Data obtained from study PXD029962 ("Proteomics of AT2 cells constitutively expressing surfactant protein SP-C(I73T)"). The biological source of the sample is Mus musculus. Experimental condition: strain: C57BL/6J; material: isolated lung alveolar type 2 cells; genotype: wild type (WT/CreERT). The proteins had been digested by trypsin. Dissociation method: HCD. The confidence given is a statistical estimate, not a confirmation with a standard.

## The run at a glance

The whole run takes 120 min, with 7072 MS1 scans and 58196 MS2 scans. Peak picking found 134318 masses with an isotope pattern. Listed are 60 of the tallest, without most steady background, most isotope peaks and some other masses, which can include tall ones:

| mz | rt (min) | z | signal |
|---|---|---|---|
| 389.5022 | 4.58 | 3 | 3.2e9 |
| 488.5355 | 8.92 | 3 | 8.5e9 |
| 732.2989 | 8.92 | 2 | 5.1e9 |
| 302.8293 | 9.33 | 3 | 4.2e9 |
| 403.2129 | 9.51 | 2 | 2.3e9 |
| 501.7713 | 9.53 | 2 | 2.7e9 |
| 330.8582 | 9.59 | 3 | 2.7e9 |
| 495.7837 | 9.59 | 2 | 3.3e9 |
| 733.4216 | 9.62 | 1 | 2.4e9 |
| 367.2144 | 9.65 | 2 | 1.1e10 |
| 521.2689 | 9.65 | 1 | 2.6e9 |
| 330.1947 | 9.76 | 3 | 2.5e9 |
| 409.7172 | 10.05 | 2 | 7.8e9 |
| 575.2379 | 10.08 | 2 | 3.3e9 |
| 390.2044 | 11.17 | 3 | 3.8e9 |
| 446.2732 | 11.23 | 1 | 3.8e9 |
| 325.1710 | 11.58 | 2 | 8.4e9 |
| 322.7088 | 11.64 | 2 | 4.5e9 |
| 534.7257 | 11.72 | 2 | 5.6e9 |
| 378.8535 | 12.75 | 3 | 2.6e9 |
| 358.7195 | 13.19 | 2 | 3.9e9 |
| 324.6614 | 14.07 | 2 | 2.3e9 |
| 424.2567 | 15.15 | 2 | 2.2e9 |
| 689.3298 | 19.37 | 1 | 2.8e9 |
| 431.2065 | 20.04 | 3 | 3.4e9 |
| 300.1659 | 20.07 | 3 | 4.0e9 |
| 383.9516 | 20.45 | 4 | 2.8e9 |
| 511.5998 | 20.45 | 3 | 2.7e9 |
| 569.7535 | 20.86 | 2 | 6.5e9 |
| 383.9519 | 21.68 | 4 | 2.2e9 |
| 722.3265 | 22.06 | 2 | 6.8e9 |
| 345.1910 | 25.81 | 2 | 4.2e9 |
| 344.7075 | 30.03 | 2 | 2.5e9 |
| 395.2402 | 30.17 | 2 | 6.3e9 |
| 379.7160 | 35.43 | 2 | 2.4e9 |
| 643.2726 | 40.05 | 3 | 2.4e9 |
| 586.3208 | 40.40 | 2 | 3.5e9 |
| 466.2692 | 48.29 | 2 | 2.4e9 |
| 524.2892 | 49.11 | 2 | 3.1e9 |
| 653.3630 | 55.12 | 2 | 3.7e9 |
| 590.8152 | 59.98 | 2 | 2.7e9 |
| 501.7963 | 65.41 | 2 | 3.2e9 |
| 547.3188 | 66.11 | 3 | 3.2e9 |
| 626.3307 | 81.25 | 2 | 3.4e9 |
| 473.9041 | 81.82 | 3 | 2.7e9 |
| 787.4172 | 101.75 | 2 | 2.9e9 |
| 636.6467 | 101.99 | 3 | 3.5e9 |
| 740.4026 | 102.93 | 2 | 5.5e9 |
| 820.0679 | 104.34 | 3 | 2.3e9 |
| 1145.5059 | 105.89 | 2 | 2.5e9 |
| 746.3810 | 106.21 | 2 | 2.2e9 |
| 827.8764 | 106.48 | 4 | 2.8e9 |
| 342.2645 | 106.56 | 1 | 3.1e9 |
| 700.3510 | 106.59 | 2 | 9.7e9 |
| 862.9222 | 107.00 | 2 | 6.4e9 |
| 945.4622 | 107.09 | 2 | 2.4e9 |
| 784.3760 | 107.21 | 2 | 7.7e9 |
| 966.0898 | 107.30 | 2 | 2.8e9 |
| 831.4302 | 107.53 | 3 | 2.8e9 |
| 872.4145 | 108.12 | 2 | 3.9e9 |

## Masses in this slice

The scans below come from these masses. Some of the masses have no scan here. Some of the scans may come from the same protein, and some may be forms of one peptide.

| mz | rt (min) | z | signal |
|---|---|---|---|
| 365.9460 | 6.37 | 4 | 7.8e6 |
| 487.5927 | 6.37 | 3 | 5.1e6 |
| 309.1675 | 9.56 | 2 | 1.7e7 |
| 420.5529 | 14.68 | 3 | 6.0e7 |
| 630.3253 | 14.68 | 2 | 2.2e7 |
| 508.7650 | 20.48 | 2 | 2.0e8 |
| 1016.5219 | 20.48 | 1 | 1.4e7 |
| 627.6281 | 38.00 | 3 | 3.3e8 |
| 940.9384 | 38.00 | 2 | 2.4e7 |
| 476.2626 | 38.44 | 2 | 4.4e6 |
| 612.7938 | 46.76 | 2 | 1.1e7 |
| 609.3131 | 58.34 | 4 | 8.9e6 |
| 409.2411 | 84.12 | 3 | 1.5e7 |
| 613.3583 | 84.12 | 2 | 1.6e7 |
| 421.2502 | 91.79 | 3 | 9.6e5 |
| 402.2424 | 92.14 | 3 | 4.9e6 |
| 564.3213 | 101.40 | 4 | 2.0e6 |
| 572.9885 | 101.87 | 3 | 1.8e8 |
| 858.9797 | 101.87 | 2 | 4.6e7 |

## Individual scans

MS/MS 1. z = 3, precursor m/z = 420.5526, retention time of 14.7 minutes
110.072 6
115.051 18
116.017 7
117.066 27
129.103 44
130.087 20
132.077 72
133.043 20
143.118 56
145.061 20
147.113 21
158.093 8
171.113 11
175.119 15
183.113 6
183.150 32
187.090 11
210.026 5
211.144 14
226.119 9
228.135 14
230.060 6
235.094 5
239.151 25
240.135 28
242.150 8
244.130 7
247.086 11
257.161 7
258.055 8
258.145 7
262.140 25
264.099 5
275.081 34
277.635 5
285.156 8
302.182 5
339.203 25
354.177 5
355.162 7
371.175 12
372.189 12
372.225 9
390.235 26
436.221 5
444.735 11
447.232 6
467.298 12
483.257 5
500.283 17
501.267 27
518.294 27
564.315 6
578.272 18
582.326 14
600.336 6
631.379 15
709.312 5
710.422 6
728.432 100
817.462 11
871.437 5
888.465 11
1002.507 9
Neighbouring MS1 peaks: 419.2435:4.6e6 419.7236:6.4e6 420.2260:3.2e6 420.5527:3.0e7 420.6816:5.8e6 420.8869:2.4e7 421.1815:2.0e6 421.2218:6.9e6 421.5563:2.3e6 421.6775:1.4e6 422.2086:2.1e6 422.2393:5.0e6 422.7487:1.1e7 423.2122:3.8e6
Best match: SGINC[+57.0215]PIQKDK
Conf.: 99%
Protein: NPC intracellular cholesterol transporter 2 (Npc2, Q9Z0J0)
Fragment assignments:
| m/z | ion |
|---|---|
| 117.066 | a2 |
| 129.103 | y1-H2O |
| 130.087 | y1-NH3 |
| 133.043 | C(cam) immonium |
| 143.118 | internal GI-CO |
| 145.061 | b2 |
| 147.113 | y1 |
| 171.113 | internal GI |
| 183.150 | internal PI-CO |
| 211.144 | internal PI |
| 228.135 | internal IN |
| 240.135 | b3-H2O |
| 242.150 | internal IQ |
| 244.130 | y2-H2O |
| 247.086 | internal NC[+57.0215]-CO |
| 257.161 | internal QK |
| 258.145 | b3 |
| 262.140 | y2 |
| 275.081 | internal NC[+57.0215] |
| 285.156 | internal GIN |
| 339.203 | internal PIQ |
| 354.177 | b4-H2O |
| 355.162 | b4-NH3 |
| 371.175 | internal C[+57.0215]PI |
| 372.189 | b4 |
| 372.225 | y3-H2O |
| 390.235 | y3 |
| 436.221 | y7-NH3^2 |
| 444.735 | y7^2 |
| 467.298 | internal PIQK |
| 500.283 | y4-H2O |
| 501.267 | y4-NH3 |
| 518.294 | y4 |
| 582.326 | internal PIQKD |
| 631.379 | y5 |
| 710.422 | y6-H2O |
| 728.432 | y6 |
| 871.437 | y7-NH3 |
| 888.465 | y7 |
| 1002.507 | y8 |

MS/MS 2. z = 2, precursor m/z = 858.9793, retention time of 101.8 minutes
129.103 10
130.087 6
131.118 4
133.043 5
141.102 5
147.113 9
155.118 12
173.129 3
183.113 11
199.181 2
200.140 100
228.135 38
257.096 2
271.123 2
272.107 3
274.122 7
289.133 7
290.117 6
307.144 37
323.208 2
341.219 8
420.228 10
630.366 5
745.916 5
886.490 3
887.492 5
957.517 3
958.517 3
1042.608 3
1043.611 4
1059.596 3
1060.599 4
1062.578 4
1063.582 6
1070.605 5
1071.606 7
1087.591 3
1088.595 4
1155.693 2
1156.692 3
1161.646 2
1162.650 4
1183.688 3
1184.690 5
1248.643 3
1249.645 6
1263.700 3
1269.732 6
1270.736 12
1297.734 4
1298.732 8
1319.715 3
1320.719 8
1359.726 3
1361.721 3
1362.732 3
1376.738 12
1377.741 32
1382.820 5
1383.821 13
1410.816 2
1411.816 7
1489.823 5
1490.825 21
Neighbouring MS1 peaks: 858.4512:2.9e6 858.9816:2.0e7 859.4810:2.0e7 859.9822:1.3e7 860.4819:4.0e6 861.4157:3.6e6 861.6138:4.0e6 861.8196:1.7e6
Best match: NILGGTVFREPIIC[+57.0215]K
Conf.: 99%
Protein: Isocitrate dehydrogenase [NADP], mitochondrial (Idh2, P54071)
Fragment assignments:
| m/z | ion |
|---|---|
| 129.103 | y1-H2O |
| 130.087 | y1-NH3 |
| 133.043 | C(cam) immonium |
| 147.113 | y1 |
| 200.140 | a2 |
| 228.135 | b2 |
| 274.122 | internal IC[+57.0215] |
| 289.133 | y2-H2O |
| 290.117 | y2-NH3 |
| 307.144 | y2 |
| 323.208 | b3-H2O |
| 341.219 | b3 |
| 420.228 | y3 |
| 630.366 | y5 |
| 1059.596 | a10 |
| 1062.578 | y8 |
| 1087.591 | b10 |
| 1161.646 | y9 |
| 1269.732 | a12 |
| 1297.734 | b12 |
| 1319.715 | y11 |
| 1376.738 | y12 |
| 1382.820 | a13 |
| 1410.816 | b13 |
| 1489.823 | y13 |

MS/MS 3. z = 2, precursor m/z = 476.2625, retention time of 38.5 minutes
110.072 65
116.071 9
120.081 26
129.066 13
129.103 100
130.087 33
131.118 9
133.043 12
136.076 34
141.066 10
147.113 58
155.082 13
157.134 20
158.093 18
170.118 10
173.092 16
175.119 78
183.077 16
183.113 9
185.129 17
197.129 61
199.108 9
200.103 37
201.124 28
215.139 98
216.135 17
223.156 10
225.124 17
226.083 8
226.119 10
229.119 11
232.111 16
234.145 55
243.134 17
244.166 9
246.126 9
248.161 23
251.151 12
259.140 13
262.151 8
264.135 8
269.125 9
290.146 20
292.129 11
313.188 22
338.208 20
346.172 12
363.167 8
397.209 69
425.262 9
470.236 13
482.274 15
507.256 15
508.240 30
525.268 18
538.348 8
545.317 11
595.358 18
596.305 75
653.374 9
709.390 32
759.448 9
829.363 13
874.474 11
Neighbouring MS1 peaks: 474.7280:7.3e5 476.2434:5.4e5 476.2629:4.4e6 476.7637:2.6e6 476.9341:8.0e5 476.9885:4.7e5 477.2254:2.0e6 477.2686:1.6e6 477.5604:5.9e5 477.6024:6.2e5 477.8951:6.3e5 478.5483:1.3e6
Best match: ELLAQYSK
Conf.: 99%
Protein: Acyl-coenzyme A oxidase-like protein (Acoxl, Q9DBS4)
Fragment assignments:
| m/z | ion |
|---|---|
| 129.103 | y1-H2O |
| 130.087 | y1-NH3 |
| 136.076 | Y immonium |
| 147.113 | y1 |
| 157.134 | internal LA-CO |
| 185.129 | internal LA |
| 200.103 | internal AQ |
| 215.139 | a2 |
| 216.135 | y2-H2O |
| 225.124 | b2-H2O |
| 234.145 | y2 |
| 243.134 | b2 |
| 264.135 | internal QY-CO |
| 290.146 | y5-NH3^2 |
| 292.129 | internal QY |
| 338.208 | b3-H2O |
| 363.167 | internal AQY |
| 397.209 | y3 |
| 507.256 | y4-H2O |
| 508.240 | y4-NH3 |
| 525.268 | y4 |
| 596.305 | y5 |
| 709.390 | y6 |
Probably co-isolated: LQAEIDTLKNQR (3+, m/z 476.93): y1 175.119, b3 313.188, y4 545.317, y6 759.448, y7 874.474

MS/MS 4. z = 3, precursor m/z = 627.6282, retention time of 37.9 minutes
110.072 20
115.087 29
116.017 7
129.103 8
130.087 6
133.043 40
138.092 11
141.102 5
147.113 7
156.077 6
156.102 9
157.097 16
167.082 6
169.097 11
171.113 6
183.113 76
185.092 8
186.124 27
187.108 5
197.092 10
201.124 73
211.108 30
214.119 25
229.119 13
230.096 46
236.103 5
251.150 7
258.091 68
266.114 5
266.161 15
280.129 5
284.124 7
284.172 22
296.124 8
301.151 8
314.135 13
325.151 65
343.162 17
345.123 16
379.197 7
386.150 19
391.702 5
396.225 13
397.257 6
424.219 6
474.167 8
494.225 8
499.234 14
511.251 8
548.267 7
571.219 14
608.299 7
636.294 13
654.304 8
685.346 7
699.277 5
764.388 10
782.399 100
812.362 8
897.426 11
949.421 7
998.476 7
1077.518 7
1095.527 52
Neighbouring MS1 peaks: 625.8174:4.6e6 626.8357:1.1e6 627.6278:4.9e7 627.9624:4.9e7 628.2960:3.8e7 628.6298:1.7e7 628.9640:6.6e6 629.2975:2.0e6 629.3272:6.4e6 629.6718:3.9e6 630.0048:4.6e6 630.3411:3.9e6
Best match: EVNVSPC[+57.0215]PTDPC[+57.0215]QLHK
Conf.: 99%
Protein: NPC intracellular cholesterol transporter 2 (Npc2, Q9Z0J0)
Fragment assignments:
| m/z | ion |
|---|---|
| 110.072 | H immonium |
| 129.103 | y1-H2O |
| 130.087 | y1-NH3 |
| 133.043 | C(cam) immonium |
| 147.113 | y1 |
| 157.097 | internal SP-CO |
| 167.082 | internal SP-H2O |
| 169.097 | internal VS-H2O |
| 185.092 | internal SP |
| 186.124 | internal VN-CO |
| 187.108 | internal VS |
| 201.124 | a2 |
| 211.108 | b2-H2O |
| 214.119 | internal VN |
| 229.119 | b2 |
| 230.096 | internal PC[+57.0215]-CO |
| 251.150 | internal LH |
| 258.091 | internal PC[+57.0215] |
| 266.161 | y2-H2O |
| 284.172 | y2 |
| 296.124 | internal PTD-H2O |
| 301.151 | internal NVS |
| 314.135 | internal PTD |
| 325.151 | b3-H2O |
| 343.162 | b3 |
| 345.123 | internal SPC[+57.0215] |
| 386.150 | internal PC[+57.0215]Q |
| 391.702 | y6^2 |
| 397.257 | y3 |
| 424.219 | b4-H2O |
| 474.167 | internal C[+57.0215]PTD |
| 499.234 | internal PC[+57.0215]QL |
| 511.251 | b5-H2O |
| 548.267 | y9^2 |
| 571.219 | internal PC[+57.0215]PTD |
| 608.299 | b6-H2O |
| 636.294 | internal PC[+57.0215]QLH |
| 685.346 | y5 |
| 699.277 | internal PTDPC[+57.0215]Q |
| 782.399 | y6 |
| 897.426 | y7 |
| 998.476 | y8 |
| 1077.518 | y9-H2O |
| 1095.527 | y9 |

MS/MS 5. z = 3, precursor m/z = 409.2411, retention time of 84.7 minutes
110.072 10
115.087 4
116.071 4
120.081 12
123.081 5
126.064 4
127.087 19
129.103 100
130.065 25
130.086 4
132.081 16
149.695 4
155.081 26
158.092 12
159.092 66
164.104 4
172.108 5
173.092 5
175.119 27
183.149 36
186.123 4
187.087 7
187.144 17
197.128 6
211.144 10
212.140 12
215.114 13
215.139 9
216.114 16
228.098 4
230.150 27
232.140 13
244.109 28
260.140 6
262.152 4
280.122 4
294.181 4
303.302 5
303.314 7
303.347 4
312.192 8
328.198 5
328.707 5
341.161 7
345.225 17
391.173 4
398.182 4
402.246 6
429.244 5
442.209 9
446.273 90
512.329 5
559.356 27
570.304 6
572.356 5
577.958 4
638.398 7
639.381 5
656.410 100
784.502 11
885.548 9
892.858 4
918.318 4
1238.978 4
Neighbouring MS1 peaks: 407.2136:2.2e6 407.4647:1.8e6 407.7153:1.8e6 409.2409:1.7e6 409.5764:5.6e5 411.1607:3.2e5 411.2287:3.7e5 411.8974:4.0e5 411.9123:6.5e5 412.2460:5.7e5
Best match: PGWTKPITIGR
Conf.: 99%
Protein: Isocitrate dehydrogenase [NADP], mitochondrial (Idh2, P54071)
Fragment assignments:
| m/z | ion |
|---|---|
| 127.087 | a2 |
| 155.081 | b2 |
| 158.092 | y1-NH3 |
| 159.092 | W immonium |
| 175.119 | y1 |
| 183.149 | internal PI-CO |
| 187.144 | internal IT-CO |
| 197.128 | internal IT-H2O |
| 211.144 | internal PI |
| 212.140 | internal TK-H2O |
| 215.114 | y2-NH3 |
| 215.139 | internal IT |
| 216.114 | internal GW-CO |
| 230.150 | internal TK |
| 232.140 | y2 |
| 244.109 | internal GW |
| 294.181 | internal PIT-H2O |
| 312.192 | internal PIT |
| 328.198 | y3-NH3 |
| 328.707 | y6^2 |
| 341.161 | b3 |
| 345.225 | y3 |
| 429.244 | y4-NH3 |
| 442.209 | b4 |
| 446.273 | y4 |
| 559.356 | y5 |
| 570.304 | b5 |
| 638.398 | y6-H2O |
| 639.381 | y6-NH3 |
| 656.410 | y6 |
| 784.502 | y7 |
| 885.548 | y8 |

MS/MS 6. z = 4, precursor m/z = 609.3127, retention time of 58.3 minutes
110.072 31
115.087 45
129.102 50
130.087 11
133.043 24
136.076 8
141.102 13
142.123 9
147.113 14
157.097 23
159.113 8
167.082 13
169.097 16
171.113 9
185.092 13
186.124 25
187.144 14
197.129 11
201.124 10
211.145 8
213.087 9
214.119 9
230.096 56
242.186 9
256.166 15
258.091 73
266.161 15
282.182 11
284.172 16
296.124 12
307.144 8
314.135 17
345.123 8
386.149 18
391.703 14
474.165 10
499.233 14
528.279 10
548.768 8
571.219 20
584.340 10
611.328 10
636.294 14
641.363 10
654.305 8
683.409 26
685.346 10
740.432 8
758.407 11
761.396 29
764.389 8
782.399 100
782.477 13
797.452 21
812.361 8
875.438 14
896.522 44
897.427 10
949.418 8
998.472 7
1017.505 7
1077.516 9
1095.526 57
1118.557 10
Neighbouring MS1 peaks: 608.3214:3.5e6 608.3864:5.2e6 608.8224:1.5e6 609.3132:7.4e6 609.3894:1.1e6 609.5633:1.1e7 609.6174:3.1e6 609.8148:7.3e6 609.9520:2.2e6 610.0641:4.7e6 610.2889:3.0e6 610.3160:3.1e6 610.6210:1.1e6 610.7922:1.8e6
Relative to scan 4, the neutral mass is about 553.36 Da heavier. Recurring here: scan 4's y1, y2, y5, y6, y6^2, y7, y8 and y9. Shifted by that mass: scan 4's b2 to 782.477 (b7 here), b3 to 896.522 (b8 here).
Best match: VGVIK[+57.0215]EVNVSPC[+57.0215]PTDPC[+57.0215]QLHK
Conf.: 60%
Lower-ranked matches: VGVIKE[+57.0215]VNVSPC[+57.0215]PTDPC[+57.0215]QLHK, 5%; [+57.0215]-VGVIKEVNVSPC[+57.0215]PTDPC[+57.0215]QLHK, 5%
Protein: NPC intracellular cholesterol transporter 2 (Npc2, Q9Z0J0), if the peptide is right
Fragment assignments for the leading candidate:
| m/z | ion |
|---|---|
| 110.072 | H immonium |
| 129.102 | a2 |
| 130.087 | y1-NH3 |
| 133.043 | C(cam) immonium |
| 147.113 | y1 |
| 157.097 | b2 |
| 167.082 | internal SP-H2O |
| 185.092 | internal SP |
| 186.124 | internal VN-CO |
| 213.087 | internal DP |
| 214.119 | internal VN |
| 230.096 | internal PC[+57.0215]-CO |
| 256.166 | b3 |
| 258.091 | internal PC[+57.0215] |
| 266.161 | y2-H2O |
| 284.172 | y2 |
| 296.124 | internal PTD-H2O |
| 314.135 | internal PTD |
| 345.123 | internal SPC[+57.0215] |
| 386.149 | internal PC[+57.0215]Q |
| 391.703 | y6^2 |
| 474.165 | internal C[+57.0215]PTD |
| 499.233 | internal PC[+57.0215]QL |
| 528.279 | internal K[+57.0215]EVN |
| 571.219 | internal PC[+57.0215]PTD |
| 636.294 | internal PC[+57.0215]QLH |
| 683.409 | b6 |
| 685.346 | y5 |
| 782.399 | y6 |
| 782.477 | b7 |
| 896.522 | b8 |
| 897.427 | y7 |
| 998.472 | y8 |
| 1077.516 | y9-H2O |
| 1095.526 | y9 |

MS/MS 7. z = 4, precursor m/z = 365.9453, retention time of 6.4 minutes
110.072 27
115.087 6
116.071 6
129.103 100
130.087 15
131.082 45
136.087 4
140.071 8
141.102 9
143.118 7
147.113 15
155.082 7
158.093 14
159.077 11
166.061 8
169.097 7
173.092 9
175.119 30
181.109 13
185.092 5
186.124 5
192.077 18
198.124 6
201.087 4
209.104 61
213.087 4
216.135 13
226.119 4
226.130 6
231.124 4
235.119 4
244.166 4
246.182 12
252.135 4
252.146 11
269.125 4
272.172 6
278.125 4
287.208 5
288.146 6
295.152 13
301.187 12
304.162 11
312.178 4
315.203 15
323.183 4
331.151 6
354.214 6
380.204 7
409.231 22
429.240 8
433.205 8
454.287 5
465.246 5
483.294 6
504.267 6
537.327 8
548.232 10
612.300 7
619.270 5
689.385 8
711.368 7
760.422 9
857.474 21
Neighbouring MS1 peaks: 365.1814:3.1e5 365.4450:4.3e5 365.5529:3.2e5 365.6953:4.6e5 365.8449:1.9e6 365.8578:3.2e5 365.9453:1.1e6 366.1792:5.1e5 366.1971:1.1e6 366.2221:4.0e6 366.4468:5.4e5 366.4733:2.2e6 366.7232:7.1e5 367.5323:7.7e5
Best match: SAETSKPAGKEEVK
Conf.: 99%
Protein: Myosin light chain kinase, smooth muscle (Mylk, Q6PDN3)
Fragment assignments:
| m/z | ion |
|---|---|
| 129.103 | y1-H2O |
| 130.087 | y1-NH3 |
| 131.082 | a2 |
| 147.113 | y1 |
| 159.077 | b2 |
| 226.119 | internal PAG |
| 246.182 | y2 |
| 354.214 | internal KPAG |
| 429.240 | y8^2 |
| 504.267 | y4 |
| 612.300 | internal PAGKEE |
| 689.385 | y6 |
| 760.422 | y7 |
| 857.474 | y8 |
Probably co-isolated: KHGGPADEER (3+, m/z 365.84): y1 175.119, y2 304.162, b3 323.183, b4 380.204, y3 433.205, y4 548.232, y5 619.270

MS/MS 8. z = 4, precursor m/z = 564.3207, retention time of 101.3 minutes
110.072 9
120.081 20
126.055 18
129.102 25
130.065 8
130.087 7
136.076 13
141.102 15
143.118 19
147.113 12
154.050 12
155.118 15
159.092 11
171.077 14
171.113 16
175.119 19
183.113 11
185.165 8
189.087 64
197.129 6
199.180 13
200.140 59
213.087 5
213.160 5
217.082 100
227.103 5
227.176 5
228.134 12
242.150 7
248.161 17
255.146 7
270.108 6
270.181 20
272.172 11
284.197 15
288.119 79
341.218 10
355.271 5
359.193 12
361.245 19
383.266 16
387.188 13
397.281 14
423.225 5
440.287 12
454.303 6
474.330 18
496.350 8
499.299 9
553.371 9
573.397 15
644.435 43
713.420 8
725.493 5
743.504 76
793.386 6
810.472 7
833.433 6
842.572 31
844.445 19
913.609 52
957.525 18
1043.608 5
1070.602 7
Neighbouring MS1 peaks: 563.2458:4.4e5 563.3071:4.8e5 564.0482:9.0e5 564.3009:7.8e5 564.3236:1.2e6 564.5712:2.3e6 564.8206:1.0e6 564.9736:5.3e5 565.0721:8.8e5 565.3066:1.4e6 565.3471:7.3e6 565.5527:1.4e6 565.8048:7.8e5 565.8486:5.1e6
Best match: NILGGTVFREPIIC[+57.0215]K[+57.0215]NIPR
Conf.: 40%
Protein: Isocitrate dehydrogenase [NADP], mitochondrial (Idh2, P54071), if the peptide is right
Fragment assignments:
| m/z | ion |
|---|---|
| 120.081 | F immonium |
| 175.119 | y1 |
| 200.140 | a2 |
| 228.134 | b2 |
| 255.146 | y2-NH3 |
| 272.172 | y2 |
| 341.218 | b3 |
| 499.299 | y4 |
| 844.445 | y6 |
| 957.525 | y7 |

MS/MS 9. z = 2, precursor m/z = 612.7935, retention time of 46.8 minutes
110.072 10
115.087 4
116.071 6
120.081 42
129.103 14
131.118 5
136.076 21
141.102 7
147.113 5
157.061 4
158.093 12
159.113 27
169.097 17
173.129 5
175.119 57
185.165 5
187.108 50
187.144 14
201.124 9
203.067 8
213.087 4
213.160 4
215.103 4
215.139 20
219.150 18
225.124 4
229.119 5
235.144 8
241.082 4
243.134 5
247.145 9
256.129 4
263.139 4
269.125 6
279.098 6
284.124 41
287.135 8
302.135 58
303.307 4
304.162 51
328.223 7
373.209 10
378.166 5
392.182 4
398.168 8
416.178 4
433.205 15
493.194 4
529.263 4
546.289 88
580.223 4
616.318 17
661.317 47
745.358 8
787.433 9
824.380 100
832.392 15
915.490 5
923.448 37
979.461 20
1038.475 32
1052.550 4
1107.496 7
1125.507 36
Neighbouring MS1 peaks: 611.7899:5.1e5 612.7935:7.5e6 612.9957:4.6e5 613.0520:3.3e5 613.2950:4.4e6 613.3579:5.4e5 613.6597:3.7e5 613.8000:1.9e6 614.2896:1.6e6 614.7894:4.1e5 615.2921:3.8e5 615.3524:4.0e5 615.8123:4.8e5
Best match: VSDVYDIEER
Conf.: 99%
Protein: Myosin light chain kinase, smooth muscle (Mylk, Q6PDN3)
Fragment assignments:
| m/z | ion |
|---|---|
| 136.076 | Y immonium |
| 158.093 | y1-NH3 |
| 159.113 | a2 |
| 169.097 | b2-H2O |
| 175.119 | y1 |
| 187.108 | b2 |
| 201.124 | internal DI-CO |
| 203.067 | internal SD |
| 215.103 | internal DV |
| 215.139 | internal IE-CO |
| 225.124 | internal IE-H2O |
| 229.119 | internal DI |
| 235.144 | internal VY-CO |
| 243.134 | internal IE |
| 263.139 | internal VY |
| 279.098 | internal YD |
| 284.124 | b3-H2O |
| 287.135 | y2-NH3 |
| 302.135 | b3 |
| 304.162 | y2 |
| 378.166 | internal DVY |
| 392.182 | internal YDI |
| 416.178 | y3-NH3 |
| 433.205 | y3 |
| 493.194 | internal DVYD |
| 529.263 | y4-NH3 |
| 546.289 | y4 |
| 661.317 | y5 |
| 824.380 | y6 |
| 923.448 | y7 |
| 1038.475 | y8 |
| 1107.496 | y9-H2O |
| 1125.507 | y9 |

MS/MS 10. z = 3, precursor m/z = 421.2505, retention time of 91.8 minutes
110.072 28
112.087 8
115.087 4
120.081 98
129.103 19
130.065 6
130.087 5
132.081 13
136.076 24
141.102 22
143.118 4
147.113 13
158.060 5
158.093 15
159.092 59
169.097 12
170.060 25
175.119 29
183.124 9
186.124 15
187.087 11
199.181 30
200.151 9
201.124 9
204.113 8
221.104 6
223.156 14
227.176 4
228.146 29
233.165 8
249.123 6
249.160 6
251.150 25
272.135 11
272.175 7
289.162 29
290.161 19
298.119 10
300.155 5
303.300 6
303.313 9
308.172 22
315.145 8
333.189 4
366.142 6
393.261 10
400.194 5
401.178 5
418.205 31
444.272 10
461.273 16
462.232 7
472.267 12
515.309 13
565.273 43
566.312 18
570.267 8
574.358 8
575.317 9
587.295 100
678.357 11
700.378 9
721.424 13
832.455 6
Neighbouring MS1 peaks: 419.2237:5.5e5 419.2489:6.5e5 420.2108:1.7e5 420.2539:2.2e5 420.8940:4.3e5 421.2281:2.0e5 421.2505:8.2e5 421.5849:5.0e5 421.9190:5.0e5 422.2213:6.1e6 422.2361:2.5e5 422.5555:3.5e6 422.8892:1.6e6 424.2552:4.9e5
Best match: IIWQFIK[+57.0215]EK
Conf.: 65%
Lower-ranked matches: IIWQFIKE[+57.0215]K, 5%
Protein: Isocitrate dehydrogenase [NADP], mitochondrial (Idh2, P54071), if the peptide is right
Fragment assignments for the leading candidate:
| m/z | ion |
|---|---|
| 120.081 | F immonium |
| 129.103 | y1-H2O |
| 130.087 | y1-NH3 |
| 147.113 | y1 |
| 159.092 | W immonium |
| 199.181 | a2 |
| 227.176 | b2 |
| 461.273 | y3 |
| 566.312 | y8-NH3^2 |
| 574.358 | y4 |
| 575.317 | internal FIK[+57.0215]E |
| 721.424 | y5 |
| 832.455 | y6-NH3 |

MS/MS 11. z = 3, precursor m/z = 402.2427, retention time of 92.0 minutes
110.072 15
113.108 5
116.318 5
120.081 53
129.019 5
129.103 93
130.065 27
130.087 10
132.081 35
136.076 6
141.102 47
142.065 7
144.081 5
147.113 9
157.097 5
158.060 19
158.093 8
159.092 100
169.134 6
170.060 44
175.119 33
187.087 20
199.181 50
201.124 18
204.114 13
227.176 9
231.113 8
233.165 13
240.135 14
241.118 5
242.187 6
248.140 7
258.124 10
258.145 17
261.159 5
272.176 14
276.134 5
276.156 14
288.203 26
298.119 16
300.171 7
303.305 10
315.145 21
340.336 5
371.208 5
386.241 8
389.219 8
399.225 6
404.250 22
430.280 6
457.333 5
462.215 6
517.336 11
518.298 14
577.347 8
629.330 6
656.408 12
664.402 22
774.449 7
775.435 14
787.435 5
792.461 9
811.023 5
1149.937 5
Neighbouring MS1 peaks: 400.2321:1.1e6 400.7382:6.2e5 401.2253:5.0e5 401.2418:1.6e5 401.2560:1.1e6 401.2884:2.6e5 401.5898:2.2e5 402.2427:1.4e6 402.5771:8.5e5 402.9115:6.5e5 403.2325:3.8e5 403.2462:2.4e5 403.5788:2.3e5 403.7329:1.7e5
Best match: IIWQFIKEK
Conf.: 99%
Protein: Isocitrate dehydrogenase [NADP], mitochondrial (Idh2, P54071)
Fragment assignments:
| m/z | ion |
|---|---|
| 120.081 | F immonium |
| 129.103 | y1-H2O |
| 130.087 | y1-NH3 |
| 147.113 | y1 |
| 159.092 | W immonium |
| 199.181 | a2 |
| 227.176 | b2 |
| 258.145 | y2-H2O |
| 276.156 | y2 |
| 386.241 | y3-H2O |
| 389.219 | internal QFI |
| 404.250 | y3 |
| 462.215 | internal WQF |
| 517.336 | y4 |
| 518.298 | internal FIKE |
| 664.402 | y5 |
| 774.449 | y6-H2O |
| 775.435 | y6-NH3 |
| 792.461 | y6 |

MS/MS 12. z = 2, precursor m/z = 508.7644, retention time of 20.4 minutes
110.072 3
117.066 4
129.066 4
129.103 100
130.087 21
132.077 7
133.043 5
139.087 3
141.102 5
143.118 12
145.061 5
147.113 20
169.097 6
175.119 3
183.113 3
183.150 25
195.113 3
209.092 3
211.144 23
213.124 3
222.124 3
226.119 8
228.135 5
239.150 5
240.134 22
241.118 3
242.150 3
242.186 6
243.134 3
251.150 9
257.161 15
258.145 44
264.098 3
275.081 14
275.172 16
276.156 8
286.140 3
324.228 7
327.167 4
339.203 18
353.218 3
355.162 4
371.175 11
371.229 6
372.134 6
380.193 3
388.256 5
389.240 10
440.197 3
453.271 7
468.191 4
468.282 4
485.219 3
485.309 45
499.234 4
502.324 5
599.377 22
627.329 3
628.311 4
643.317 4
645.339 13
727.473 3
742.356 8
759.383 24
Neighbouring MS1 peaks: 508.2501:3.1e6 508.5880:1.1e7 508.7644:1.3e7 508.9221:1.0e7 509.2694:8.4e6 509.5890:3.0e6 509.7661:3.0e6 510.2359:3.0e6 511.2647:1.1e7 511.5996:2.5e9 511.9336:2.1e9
Compared with scan 1, this peptide measures about 243.12 Da lighter. Shared peaks include scan 1's b2, b3 and y1. Shifted by that mass: that scan's y4 to 275.172 (y2 here), y5 to 388.256 (y3 here), y6 to 485.309 (y4 here), y7 to 645.339 (y5 here), y8 to 759.383 (y6 here).
Best match: SGINC[+57.0215]PIQK
Conf.: 99%
Protein: NPC intracellular cholesterol transporter 2 (Npc2, Q9Z0J0)
Fragment assignments:
| m/z | ion |
|---|---|
| 117.066 | a2 |
| 129.103 | y1-H2O |
| 130.087 | y1-NH3 |
| 133.043 | C(cam) immonium |
| 145.061 | b2 |
| 147.113 | y1 |
| 240.134 | b3-H2O |
| 257.161 | y2-H2O |
| 258.145 | b3 |
| 275.172 | y2 |
| 339.203 | internal PIQ |
| 355.162 | b4-NH3 |
| 371.175 | internal C[+57.0215]PI |
| 371.229 | y3-NH3 |
| 372.134 | internal NC[+57.0215]P |
| 380.193 | y6^2 |
| 388.256 | y3 |
| 468.282 | y4-NH3 |
| 485.219 | internal INC[+57.0215]P |
| 485.309 | y4 |
| 499.234 | internal C[+57.0215]PIQ |
| 628.311 | y5-NH3 |
| 645.339 | y5 |
| 742.356 | b7 |
| 759.383 | y6 |

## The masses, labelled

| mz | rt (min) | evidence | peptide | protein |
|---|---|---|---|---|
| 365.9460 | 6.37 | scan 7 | SAETSKPAGKEEVK | Mylk |
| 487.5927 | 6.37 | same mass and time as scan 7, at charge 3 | SAETSKPAGKEEVK | Mylk |
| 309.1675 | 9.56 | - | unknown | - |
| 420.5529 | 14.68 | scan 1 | SGINC[+57.0215]PIQKDK | Npc2 |
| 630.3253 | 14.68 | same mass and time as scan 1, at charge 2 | SGINC[+57.0215]PIQKDK | Npc2 |
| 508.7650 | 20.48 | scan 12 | SGINC[+57.0215]PIQK | Npc2 |
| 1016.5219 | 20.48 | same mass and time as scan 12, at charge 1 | SGINC[+57.0215]PIQK | Npc2 |
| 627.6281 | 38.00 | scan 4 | EVNVSPC[+57.0215]PTDPC[+57.0215]QLHK | Npc2 |
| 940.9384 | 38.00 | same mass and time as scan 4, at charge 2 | EVNVSPC[+57.0215]PTDPC[+57.0215]QLHK | Npc2 |
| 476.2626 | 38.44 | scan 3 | ELLAQYSK | Acoxl |
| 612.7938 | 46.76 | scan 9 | VSDVYDIEER | Mylk |
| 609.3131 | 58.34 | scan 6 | VGVIK[+57.0215]EVNVSPC[+57.0215]PTDPC[+57.0215]QLHK (uncertain) | Npc2, if the peptide is right |
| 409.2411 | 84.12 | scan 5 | PGWTKPITIGR | Idh2 |
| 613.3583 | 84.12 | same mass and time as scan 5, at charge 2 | PGWTKPITIGR | Idh2 |
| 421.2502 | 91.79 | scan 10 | IIWQFIK[+57.0215]EK (uncertain) | Idh2, if the peptide is right |
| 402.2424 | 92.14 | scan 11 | IIWQFIKEK | Idh2 |
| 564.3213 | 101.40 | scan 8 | NILGGTVFREPIIC[+57.0215]K[+57.0215]NIPR (only a guess) | Idh2, if the peptide is right |
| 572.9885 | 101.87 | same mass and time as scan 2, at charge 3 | NILGGTVFREPIIC[+57.0215]K | Idh2 |
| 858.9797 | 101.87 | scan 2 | NILGGTVFREPIIC[+57.0215]K | Idh2 |

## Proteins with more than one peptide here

- Scans 1, 4 and 12: 3 peptides of NPC intracellular cholesterol transporter 2 (Npc2, Q9Z0J0). These scans cover residues 36-51 and 95-105 of its 149 residues. Scan 6 may belong here too.
- Scans 2, 5 and 11: 3 peptides of Isocitrate dehydrogenase [NADP], mitochondrial (Idh2, P54071). These scans cover residues 61-69, 141-155 and 162-172 of its 452 residues. Scans 8 and 10 may belong here too.
- Scans 7 and 9: 2 peptides of Myosin light chain kinase, smooth muscle (Mylk, Q6PDN3). These scans cover residues 1078-1091 and 1482-1491 of its 1941 residues.